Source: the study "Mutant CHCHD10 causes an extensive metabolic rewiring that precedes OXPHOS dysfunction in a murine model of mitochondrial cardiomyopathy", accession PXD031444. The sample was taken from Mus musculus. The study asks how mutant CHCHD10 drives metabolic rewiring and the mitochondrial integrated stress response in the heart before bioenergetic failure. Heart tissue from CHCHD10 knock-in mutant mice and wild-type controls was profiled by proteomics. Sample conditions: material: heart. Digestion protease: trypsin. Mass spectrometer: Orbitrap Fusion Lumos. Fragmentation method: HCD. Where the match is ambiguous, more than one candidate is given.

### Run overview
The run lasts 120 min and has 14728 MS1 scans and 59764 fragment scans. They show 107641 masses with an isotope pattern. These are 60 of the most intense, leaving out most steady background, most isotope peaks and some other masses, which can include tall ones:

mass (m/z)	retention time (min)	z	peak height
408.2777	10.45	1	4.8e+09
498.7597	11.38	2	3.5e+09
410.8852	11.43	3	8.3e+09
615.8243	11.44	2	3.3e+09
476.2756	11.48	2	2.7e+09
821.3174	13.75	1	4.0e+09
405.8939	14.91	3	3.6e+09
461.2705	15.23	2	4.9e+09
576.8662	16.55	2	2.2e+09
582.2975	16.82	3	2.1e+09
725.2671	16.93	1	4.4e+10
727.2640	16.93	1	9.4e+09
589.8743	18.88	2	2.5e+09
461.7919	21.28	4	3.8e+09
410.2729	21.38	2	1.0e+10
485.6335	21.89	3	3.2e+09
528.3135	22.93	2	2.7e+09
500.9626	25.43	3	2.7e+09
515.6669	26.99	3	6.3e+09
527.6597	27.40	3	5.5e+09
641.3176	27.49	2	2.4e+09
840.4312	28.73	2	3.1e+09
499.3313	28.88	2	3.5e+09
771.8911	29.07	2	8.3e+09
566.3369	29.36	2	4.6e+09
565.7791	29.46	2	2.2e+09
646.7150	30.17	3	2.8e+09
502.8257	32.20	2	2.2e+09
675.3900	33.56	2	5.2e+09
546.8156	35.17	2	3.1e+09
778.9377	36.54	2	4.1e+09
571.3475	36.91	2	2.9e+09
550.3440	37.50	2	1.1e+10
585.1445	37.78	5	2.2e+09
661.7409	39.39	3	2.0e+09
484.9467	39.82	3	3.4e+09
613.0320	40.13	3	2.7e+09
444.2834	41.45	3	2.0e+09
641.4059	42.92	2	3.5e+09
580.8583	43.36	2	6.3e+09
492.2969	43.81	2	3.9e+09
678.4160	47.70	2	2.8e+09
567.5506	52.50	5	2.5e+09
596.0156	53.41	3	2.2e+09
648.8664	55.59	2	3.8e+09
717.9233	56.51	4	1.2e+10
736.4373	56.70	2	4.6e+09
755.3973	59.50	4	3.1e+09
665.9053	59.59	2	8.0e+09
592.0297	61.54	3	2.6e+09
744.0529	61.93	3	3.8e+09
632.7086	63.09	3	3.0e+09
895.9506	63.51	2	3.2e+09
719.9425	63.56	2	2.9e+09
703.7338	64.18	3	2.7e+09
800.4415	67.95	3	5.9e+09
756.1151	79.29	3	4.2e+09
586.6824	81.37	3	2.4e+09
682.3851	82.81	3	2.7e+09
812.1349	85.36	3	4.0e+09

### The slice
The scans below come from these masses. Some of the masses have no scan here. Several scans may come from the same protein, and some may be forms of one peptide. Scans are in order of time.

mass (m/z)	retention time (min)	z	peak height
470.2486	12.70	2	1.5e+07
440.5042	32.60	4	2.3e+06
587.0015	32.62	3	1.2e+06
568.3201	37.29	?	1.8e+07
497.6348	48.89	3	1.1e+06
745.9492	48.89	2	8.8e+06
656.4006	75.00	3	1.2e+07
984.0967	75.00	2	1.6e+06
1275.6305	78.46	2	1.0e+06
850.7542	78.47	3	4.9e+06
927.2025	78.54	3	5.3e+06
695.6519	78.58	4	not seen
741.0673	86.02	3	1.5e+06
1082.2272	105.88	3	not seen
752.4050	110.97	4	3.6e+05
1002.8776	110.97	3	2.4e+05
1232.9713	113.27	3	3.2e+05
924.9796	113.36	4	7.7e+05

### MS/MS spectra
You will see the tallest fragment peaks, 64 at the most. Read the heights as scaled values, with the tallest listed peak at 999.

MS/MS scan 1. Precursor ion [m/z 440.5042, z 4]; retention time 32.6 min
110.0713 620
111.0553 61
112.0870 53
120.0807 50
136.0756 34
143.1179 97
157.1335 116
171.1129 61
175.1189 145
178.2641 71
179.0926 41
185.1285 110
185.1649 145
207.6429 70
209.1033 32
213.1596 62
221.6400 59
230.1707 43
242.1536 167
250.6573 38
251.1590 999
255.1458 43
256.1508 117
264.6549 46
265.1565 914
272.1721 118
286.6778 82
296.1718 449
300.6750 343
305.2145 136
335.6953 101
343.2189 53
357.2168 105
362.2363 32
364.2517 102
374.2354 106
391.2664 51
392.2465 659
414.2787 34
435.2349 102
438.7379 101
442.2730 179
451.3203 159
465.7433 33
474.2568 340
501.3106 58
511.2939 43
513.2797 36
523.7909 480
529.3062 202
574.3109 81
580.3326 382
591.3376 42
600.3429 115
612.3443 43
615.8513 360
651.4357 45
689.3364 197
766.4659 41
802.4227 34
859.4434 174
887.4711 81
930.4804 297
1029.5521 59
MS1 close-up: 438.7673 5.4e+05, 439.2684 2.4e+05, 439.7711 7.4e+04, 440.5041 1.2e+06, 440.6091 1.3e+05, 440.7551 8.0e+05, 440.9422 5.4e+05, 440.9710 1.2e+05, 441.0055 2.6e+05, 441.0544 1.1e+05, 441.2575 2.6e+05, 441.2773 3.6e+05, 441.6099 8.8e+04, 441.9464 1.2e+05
Top candidate: [TMTpro]-SHALVAGIDRYPR (0.99)
Fragment ions: 110.0713 (immonium H), 112.0870 (immonium R-NH3), 136.0756 (immonium Y), 143.1179 (int(VA-CO)), 157.1335 (int(AL-CO)), 171.1129 (int(VA)), 175.1189 (y1+), 185.1285 (int(AL)), 185.1649 (int(LV-CO)), 209.1033 (int(HA)), 213.1596 (int(LV)), 255.1458 (y2-NH3+), 256.1508 (b2-H2O++), 265.1565 (b2++), 272.1721 (y2+), 296.1718 (y4++), 300.6750 (b3++), 305.2145 (intact tag), 357.2168 (b4++), 364.2517 (a1+), 392.2465 (b1+), 435.2349 (y3+), 438.7379 (y7++), 442.2730 (b6++), 465.7433 (y8-NH3++), 474.2568 (y8++), 501.3106 (a2+), 511.2939 (b2-H2O+), 523.7909 (y9++), 529.3062 (b2+), 574.3109 (y4-NH3+), 580.3326 (y10++), 591.3376 (y4+), 600.3429 (b3+), 615.8513 (y11++), 689.3364 (y5-NH3+), 802.4227 (y6-NH3+), 859.4434 (y7-NH3+), 930.4804 (y8-NH3+), 1029.5521 (y9-NH3+)

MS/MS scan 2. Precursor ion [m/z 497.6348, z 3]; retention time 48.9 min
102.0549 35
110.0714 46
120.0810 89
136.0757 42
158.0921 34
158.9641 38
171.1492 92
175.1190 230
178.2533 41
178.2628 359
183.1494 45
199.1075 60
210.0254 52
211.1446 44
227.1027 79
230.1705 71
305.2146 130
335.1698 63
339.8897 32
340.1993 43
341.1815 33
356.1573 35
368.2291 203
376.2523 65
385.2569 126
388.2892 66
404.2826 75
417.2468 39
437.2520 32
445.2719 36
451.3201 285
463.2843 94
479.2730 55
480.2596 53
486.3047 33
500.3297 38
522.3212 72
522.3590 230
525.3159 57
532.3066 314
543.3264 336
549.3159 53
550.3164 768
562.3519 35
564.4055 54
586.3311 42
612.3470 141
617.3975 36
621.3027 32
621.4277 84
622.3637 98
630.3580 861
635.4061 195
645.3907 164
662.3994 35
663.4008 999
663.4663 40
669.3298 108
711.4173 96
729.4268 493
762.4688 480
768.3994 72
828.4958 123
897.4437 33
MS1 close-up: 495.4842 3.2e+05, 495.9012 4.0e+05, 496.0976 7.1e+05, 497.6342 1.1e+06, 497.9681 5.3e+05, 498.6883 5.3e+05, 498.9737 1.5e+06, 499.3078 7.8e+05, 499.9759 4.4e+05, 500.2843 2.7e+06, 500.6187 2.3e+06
Top candidate: [TMTpro]-ASSIVVSGTPIR (0.99)
Fragment ions: 158.0921 (y1-NH3+), 175.1190 (y1+), 183.1494 (int(PI-CO)), 199.1075 (int(TP)), 211.1446 (int(PI)), 305.2146 (intact tag), 368.2291 (y3-NH3+), 376.2523 (b1+), 385.2569 (y3+), 445.2719 (b2-H2O+), 463.2843 (b2+), 486.3047 (y4+), 522.3212 (a3+), 525.3159 (y5-H2O+), 532.3066 (b3-H2O+), 543.3264 (y5+), 549.3159 (y11-H2O++), 550.3164 (b3+), 612.3470 (y6-H2O+), 630.3580 (y6+), 635.4061 (a4+), 645.3907 (b4-H2O+), 663.4008 (b4+), 711.4173 (y7-H2O+), 729.4268 (y7+), 762.4688 (b5+), 828.4958 (y8+)

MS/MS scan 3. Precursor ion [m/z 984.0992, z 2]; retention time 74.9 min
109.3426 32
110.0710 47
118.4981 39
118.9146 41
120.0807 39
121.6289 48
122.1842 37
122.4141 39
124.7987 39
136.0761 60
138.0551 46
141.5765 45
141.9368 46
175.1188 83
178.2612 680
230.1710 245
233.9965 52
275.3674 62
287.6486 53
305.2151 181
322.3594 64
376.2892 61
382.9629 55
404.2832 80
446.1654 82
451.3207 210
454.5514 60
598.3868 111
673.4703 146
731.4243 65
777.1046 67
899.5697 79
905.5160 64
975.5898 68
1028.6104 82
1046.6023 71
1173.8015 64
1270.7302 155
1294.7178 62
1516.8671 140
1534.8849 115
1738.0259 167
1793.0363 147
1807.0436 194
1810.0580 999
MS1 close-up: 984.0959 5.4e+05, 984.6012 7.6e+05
Top candidate: [TMTpro]-VLRPEELEVFK[TMTpro] (0.99)
Fragment ions: 120.0807 (immonium F), 305.2151 (intact tag), 376.2892 (a1+), 404.2832 (b1+), 451.3207 (y1+), 598.3868 (y2+), 673.4703 (b3+), 899.5697 (b5+), 975.5898 (parent-NH3++), 1028.6104 (b6+), 1270.7302 (b8+), 1294.7178 (y8+), 1516.8671 (b10+)

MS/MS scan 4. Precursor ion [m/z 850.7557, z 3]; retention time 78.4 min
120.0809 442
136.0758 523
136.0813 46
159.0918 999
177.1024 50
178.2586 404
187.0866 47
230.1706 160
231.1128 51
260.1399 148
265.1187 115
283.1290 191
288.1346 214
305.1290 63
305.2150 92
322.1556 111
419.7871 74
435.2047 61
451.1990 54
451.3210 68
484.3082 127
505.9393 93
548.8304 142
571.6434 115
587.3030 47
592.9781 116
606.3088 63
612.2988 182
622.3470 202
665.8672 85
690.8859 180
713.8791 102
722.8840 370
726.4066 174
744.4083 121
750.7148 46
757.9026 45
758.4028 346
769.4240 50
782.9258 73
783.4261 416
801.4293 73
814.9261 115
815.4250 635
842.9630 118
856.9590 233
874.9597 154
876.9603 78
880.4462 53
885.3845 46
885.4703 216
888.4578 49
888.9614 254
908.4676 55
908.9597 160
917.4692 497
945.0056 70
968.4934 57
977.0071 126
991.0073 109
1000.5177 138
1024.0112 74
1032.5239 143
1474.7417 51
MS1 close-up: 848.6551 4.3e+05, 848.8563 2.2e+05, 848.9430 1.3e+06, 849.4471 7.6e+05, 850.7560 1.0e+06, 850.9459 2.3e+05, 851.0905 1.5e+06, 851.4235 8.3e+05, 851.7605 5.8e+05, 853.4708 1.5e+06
Top candidate: [TMTpro]-TK[TMTpro]EEM[Oxidation]SNANFGFTWYT (0.99)
Fragment ions: 120.0809 (immonium F), 136.0758 (immonium Y), 159.0918 (immonium W), 260.1399 (int(TW-CO)), 265.1187 (y2-H2O+), 283.1290 (y2+), 288.1346 (int(TW)), 305.2150 (intact tag), 419.7871 (b2++), 435.2047 (int(FTW)), 451.1990 (y3-H2O+), 484.3082 (b3++), 548.8304 (b4++), 622.3470 (b5++), 665.8672 (b6++), 713.8791 (b7-H2O++), 722.8840 (b7++), 758.4028 (b8++), 815.4250 (b9++), 880.4462 (b10-NH3++), 888.9614 (b10++), 908.4676 (b11-H2O++), 908.9597 (b11-NH3++), 917.4692 (b11++), 991.0073 (b12++), 1032.5239 (b13-H2O++)

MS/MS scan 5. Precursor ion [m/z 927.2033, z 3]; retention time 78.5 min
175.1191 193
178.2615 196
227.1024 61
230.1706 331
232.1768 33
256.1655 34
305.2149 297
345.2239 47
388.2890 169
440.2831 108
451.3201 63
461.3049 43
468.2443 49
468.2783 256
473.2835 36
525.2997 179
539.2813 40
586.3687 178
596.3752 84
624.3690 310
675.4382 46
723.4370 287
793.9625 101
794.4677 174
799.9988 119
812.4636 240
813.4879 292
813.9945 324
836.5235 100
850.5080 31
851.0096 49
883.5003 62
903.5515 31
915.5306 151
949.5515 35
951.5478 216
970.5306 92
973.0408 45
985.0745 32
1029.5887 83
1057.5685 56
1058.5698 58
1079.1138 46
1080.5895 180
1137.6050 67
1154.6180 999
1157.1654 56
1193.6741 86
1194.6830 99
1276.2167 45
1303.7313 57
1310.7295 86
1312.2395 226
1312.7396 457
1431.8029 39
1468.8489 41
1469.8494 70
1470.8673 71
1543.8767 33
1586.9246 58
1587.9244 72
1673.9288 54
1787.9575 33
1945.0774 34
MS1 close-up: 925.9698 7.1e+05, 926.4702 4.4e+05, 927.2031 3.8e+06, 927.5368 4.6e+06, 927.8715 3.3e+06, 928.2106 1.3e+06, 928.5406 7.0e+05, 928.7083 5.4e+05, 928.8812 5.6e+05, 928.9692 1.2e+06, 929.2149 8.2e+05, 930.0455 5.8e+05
Top candidate: [TMTpro]-YGVVLDEIK[TMTpro]PSSAPELQAVR (0.99)
Fragment ions: 175.1191 (y1+), 227.1024 (int(PE)), 256.1655 (int(GVV)), 305.2149 (intact tag), 345.2239 (y3+), 440.2831 (a1+), 468.2443 (int(PELQ)), 468.2783 (b1+), 473.2835 (y4+), 525.2997 (b2+), 539.2813 (int(PELQA)), 586.3687 (y5+), 596.3752 (a3+), 624.3690 (b3+), 675.4382 (int(EIK[TMTpro])), 723.4370 (b4+), 793.9625 (y12++), 794.4677 (y12++ iso1), 812.4636 (y7+), 813.4879 (b9++), 813.9945 (b9++ iso1), 836.5235 (b5+), 850.5080 (y13++), 851.0096 (y13++ iso1), 883.5003 (y8+), 951.5478 (b6+), 970.5306 (y9+), 1057.5685 (y10+), 1058.5698 (y10+ iso1), 1080.5895 (b7+), 1154.6180 (y11+), 1193.6741 (b8+), 1194.6830 (b8+ iso1), 1586.9246 (y12+), 1587.9244 (y12+ iso1)

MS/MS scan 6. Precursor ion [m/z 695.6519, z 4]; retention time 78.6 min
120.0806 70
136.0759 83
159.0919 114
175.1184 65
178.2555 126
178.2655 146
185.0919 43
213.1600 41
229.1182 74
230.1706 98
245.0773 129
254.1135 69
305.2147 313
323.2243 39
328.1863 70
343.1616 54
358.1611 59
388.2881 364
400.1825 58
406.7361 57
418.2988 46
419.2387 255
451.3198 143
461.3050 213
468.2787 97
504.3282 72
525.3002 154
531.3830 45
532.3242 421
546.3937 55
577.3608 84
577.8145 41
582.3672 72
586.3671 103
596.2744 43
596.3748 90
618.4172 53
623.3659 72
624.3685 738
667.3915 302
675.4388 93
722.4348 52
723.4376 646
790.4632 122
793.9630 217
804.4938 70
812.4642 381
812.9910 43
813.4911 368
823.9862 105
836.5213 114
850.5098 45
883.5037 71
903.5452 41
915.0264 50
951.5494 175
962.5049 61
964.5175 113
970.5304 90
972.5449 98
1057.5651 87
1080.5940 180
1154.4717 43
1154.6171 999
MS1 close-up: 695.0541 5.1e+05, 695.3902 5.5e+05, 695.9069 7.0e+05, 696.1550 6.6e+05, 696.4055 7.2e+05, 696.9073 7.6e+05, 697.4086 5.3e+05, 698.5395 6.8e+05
The same neutral mass as scan 5, in a different charge state and at about the same time. The peaks in common include scan 5's y5+, y7+, y8+, y9+, y10+, y11+, y12++ and y13++.
Top candidate: [TMTpro]-YGVVLDEIK[TMTpro]PSSAPELQAVR (0.99)
Fragment ions: 136.0759 (immonium Y), 175.1184 (y1+), 185.0919 (int(PS)), 213.1600 (int(VL)), 229.1182 (int(LD)), 245.0773 (int(DE)), 305.2147 (intact tag), 328.1863 (int(VLD)), 343.1616 (int(PSSA)), 358.1611 (int(LDE)), 406.7361 (y7++), 468.2787 (b1+), 525.3002 (b2+), 546.3937 (int(IK[TMTpro])), 577.8145 (y11++), 586.3671 (y5+), 596.3748 (a3+), 624.3685 (b3+), 675.4388 (int(EIK[TMTpro])), 723.4376 (b4+), 790.4632 (int(DEIK[TMTpro])), 793.9630 (y12++), 804.4938 (b9-H2O++), 812.4642 (y7+), 813.4911 (b9++), 836.5213 (b5+), 850.5098 (y13++), 883.5037 (y8+), 915.0264 (y14++), 951.5494 (b6+), 970.5304 (y9+), 972.5449 (y15++), 1057.5651 (y10+), 1080.5940 (b7+), 1154.6171 (y11+)

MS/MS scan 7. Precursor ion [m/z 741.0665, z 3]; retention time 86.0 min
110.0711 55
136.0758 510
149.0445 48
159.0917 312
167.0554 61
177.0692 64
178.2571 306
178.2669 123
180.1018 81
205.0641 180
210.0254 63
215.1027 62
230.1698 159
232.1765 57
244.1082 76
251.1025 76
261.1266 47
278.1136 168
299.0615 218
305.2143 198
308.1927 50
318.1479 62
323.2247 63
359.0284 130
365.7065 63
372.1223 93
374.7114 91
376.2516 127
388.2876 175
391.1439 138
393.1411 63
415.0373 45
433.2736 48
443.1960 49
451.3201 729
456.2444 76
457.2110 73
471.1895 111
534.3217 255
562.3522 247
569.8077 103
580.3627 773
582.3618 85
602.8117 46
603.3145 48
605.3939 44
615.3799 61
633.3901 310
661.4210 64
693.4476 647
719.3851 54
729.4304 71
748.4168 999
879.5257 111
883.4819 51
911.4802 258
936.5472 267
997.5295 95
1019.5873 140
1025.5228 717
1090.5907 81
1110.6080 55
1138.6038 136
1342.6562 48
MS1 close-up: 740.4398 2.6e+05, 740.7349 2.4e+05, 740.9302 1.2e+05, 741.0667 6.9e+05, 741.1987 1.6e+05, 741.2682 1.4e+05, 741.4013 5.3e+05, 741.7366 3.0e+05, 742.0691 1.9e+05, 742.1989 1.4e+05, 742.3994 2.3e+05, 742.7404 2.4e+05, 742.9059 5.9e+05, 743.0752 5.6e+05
Top candidate: no peptide assigned

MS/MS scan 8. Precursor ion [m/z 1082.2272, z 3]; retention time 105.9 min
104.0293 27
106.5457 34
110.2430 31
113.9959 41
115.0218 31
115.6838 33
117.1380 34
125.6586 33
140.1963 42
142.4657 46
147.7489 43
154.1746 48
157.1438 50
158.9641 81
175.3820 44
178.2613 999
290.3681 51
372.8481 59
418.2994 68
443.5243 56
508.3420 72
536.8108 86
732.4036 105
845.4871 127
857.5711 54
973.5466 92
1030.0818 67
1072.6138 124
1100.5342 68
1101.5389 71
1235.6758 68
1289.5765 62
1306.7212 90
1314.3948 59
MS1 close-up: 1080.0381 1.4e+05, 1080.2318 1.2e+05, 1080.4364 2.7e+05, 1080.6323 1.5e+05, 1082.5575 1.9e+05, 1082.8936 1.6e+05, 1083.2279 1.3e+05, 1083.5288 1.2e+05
Top candidate: [TMTpro]-LGPC[Carbamidomethyl]LQVYAPEVSPESIMEC[Carbamidomethyl]ATGK[TMTpro] (0.90)
Fragment ions: 418.2994 (b1+), 508.3420 (y2+), 732.4036 (b4+), 845.4871 (b5+), 973.5466 (b6+), 1072.6138 (b7+), 1100.5342 (y7+), 1101.5389 (y7+ iso1), 1235.6758 (b8+), 1306.7212 (b9+)

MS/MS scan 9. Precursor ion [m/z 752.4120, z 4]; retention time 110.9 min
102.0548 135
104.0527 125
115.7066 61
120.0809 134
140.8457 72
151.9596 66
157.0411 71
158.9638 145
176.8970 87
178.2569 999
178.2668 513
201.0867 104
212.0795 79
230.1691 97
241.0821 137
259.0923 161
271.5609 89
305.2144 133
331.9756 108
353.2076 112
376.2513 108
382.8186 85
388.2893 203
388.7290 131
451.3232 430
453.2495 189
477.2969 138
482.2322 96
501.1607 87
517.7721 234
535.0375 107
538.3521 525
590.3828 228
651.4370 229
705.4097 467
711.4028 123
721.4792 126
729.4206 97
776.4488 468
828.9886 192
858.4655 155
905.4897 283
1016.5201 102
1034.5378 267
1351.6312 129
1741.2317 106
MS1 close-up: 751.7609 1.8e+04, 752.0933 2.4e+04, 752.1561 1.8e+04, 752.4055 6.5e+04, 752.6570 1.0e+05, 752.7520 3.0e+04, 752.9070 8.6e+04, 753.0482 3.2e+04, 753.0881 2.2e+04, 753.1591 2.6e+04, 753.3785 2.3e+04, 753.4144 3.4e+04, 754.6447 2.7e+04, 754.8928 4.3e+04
Top candidate: [TMTpro]-ATLDAEEMADFYK[TMTpro]DFLSK[TMTpro] (0.90)
Fragment ions: 102.0548 (immonium E), 104.0527 (immonium M), 120.0809 (immonium F), 201.0867 (int(AE)), 241.0821 (int(EE-H2O)), 259.0923 (int(EE)), 305.2144 (intact tag), 376.2513 (b1+), 451.3232 (y1+), 477.2969 (b2+), 538.3521 (y2+), 590.3828 (b3+), 651.4370 (y3+), 705.4097 (b4+), 711.4028 (int(YK[TMTpro]D)), 776.4488 (b5+), 858.4655 (int(DFYK[TMTpro])), 905.4897 (b6+), 1016.5201 (b7-H2O+), 1034.5378 (b7+), 1351.6312 (b10+)

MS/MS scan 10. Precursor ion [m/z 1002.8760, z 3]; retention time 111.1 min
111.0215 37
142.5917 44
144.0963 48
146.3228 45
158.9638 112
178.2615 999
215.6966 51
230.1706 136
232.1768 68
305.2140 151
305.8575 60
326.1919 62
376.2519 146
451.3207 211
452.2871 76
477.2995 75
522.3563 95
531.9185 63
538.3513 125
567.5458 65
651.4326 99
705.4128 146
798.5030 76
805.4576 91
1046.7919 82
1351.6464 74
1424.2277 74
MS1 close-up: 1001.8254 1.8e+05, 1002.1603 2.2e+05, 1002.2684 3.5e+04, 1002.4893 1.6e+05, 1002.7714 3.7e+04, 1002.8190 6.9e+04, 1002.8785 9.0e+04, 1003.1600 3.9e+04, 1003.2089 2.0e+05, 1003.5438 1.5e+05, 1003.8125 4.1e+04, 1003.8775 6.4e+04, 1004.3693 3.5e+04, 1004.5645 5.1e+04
The same neutral mass as scan 9, at another charge and at about the same time. Recurring here: that scan's b1+, b2+, b4+, b10+, y1+, y2+ and y3+.
Top candidate: [TMTpro]-ATLDAEEMADFYK[TMTpro]DFLSK[TMTpro] (0.90)
Fragment ions: 305.2140 (intact tag), 376.2519 (b1+), 451.3207 (y1+), 477.2995 (b2+), 538.3513 (y2+), 651.4326 (y3+), 705.4128 (b4+), 798.5030 (y4+), 1351.6464 (b10+)

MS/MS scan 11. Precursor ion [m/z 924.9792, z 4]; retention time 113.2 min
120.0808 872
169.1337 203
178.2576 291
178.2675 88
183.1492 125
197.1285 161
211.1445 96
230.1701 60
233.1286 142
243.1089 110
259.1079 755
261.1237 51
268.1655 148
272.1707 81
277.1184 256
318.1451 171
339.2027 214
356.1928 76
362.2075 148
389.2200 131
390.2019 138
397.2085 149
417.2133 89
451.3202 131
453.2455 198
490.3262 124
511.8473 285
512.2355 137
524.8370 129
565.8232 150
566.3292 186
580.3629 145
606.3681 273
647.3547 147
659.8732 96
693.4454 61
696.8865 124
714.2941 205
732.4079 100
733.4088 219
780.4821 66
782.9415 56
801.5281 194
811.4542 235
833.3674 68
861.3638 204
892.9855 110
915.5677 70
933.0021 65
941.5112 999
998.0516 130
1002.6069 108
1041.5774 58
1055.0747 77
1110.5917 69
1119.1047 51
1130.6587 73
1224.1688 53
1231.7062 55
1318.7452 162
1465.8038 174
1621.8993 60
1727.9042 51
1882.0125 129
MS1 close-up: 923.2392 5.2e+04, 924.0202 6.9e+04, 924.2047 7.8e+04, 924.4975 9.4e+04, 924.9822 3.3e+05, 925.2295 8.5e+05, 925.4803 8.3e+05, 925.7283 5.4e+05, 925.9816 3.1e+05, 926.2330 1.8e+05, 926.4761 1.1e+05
Top candidate: [Acetyl]-SFIPVAEDSDFPIQNLPYGVFSTQSNPK[TMTpro]PR (0.99)
Fragment ions: 120.0808 (immonium F), 169.1337 (int(PV-CO)), 183.1492 (int(IP-CO)), 197.1285 (int(PV)), 211.1445 (int(IP)), 233.1286 (int(PY-CO)), 243.1089 (int(QN)), 259.1079 (b2-H2O+), 261.1237 (int(PY)), 268.1655 (int(PVA)), 272.1707 (y2+), 277.1184 (b2+), 318.1451 (int(PYG)), 339.2027 (int(PIQ)), 356.1928 (int(IQN)), 362.2075 (a3+), 390.2019 (b3+), 397.2085 (int(PVAE)), 417.2133 (int(PYGV)), 453.2455 (int(PIQN)), 512.2355 (int(PVAED)), 566.3292 (int(PIQNL)), 659.8732 (y9++), 733.4088 (y10++), 782.9415 (y11++), 801.5281 (y4+), 811.4542 (y12++), 892.9855 (y13++), 915.5677 (y5+), 933.0021 (y14-NH3++), 941.5112 (y14++), 998.0516 (y15++), 1002.6069 (y6+), 1055.0747 (y16++), 1110.5917 (y17-NH3++), 1119.1047 (y17++), 1130.6587 (y7+), 1224.1688 (y19++), 1231.7062 (y8+), 1318.7452 (y9+), 1465.8038 (y10+), 1621.8993 (y12+), 1882.0125 (y14+)

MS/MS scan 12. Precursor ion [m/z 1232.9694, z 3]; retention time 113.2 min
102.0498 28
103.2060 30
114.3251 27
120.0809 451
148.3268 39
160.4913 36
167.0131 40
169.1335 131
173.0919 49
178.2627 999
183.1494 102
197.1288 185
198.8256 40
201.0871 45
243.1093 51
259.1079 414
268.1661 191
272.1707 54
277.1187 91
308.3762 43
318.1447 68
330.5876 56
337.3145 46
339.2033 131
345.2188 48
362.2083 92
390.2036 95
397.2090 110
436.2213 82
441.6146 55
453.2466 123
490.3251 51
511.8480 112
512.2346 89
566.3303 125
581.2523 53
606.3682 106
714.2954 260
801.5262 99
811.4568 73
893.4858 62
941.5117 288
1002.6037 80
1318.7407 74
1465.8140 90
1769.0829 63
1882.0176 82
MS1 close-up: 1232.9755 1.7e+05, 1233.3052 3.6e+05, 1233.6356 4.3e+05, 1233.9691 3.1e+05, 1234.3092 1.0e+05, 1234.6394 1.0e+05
Same neutral mass as scan 11, in a different charge state and at about the same time. Shared peaks include that scan's y2+, y4+, y6+, y9+, y10+, y12++, y14+ and y14++.
Top candidate: [Acetyl]-SFIPVAEDSDFPIQNLPYGVFSTQSNPK[TMTpro]PR (0.90)
Fragment ions: 120.0809 (immonium F), 259.1079 (b2-H2O+), 268.1661 (int(PVA)), 272.1707 (y2+), 277.1187 (b2+), 318.1447 (int(PYG)), 339.2033 (int(PIQ)), 362.2083 (a3+), 390.2036 (b3+), 397.2090 (int(PVAE)), 453.2466 (int(PIQN)), 512.2346 (int(PVAED)), 566.3303 (int(PIQNL)), 801.5262 (y4+), 811.4568 (y12++), 941.5117 (y14++), 1002.6037 (y6+), 1318.7407 (y9+), 1465.8140 (y10+), 1882.0176 (y14+)

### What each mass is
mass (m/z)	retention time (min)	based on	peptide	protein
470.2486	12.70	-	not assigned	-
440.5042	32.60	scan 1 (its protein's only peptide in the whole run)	[TMTpro]-SHALVAGIDRYPR	Rpl27 (rests on one peptide)
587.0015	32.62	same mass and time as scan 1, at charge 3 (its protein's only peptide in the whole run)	[TMTpro]-SHALVAGIDRYPR	Rpl27 (rests on one peptide)
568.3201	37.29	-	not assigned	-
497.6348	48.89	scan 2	[TMTpro]-ASSIVVSGTPIR	Fah
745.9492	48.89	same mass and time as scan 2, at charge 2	[TMTpro]-ASSIVVSGTPIR	Fah
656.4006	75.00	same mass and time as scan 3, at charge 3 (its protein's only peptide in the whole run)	[TMTpro]-VLRPEELEVFK[TMTpro]	Mthfd2 (rests on one peptide)
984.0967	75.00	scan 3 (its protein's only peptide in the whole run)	[TMTpro]-VLRPEELEVFK[TMTpro]	Mthfd2 (rests on one peptide)
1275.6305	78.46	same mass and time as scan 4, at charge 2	[TMTpro]-TK[TMTpro]EEM[Oxidation]SNANFGFTWYT	Ndufa13
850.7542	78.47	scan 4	[TMTpro]-TK[TMTpro]EEM[Oxidation]SNANFGFTWYT	Ndufa13
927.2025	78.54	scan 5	[TMTpro]-YGVVLDEIK[TMTpro]PSSAPELQAVR	Cope
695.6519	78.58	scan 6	[TMTpro]-YGVVLDEIK[TMTpro]PSSAPELQAVR	Cope
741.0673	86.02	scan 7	not assigned	-
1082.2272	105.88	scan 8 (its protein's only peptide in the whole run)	[TMTpro]-LGPC[Carbamidomethyl]LQVYAPEVSPESIMEC[Carbamidomethyl]ATGK[TMTpro]	Ifi30 (rests on one peptide)
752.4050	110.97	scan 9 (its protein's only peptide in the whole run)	[TMTpro]-ATLDAEEMADFYK[TMTpro]DFLSK[TMTpro]	Coa8 (rests on one peptide)
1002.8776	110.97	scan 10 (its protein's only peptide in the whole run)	[TMTpro]-ATLDAEEMADFYK[TMTpro]DFLSK[TMTpro]	Coa8 (rests on one peptide)
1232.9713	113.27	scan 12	[Acetyl]-SFIPVAEDSDFPIQNLPYGVFSTQSNPK[TMTpro]PR	Fah
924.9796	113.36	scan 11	[Acetyl]-SFIPVAEDSDFPIQNLPYGVFSTQSNPK[TMTpro]PR	Fah

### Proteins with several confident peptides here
- Scans 2, 11 and 12: 2 peptides of Fumarylacetoacetase (Fah, P35505). These scans cover residues 2-31 and 163-174 of its 419 residues.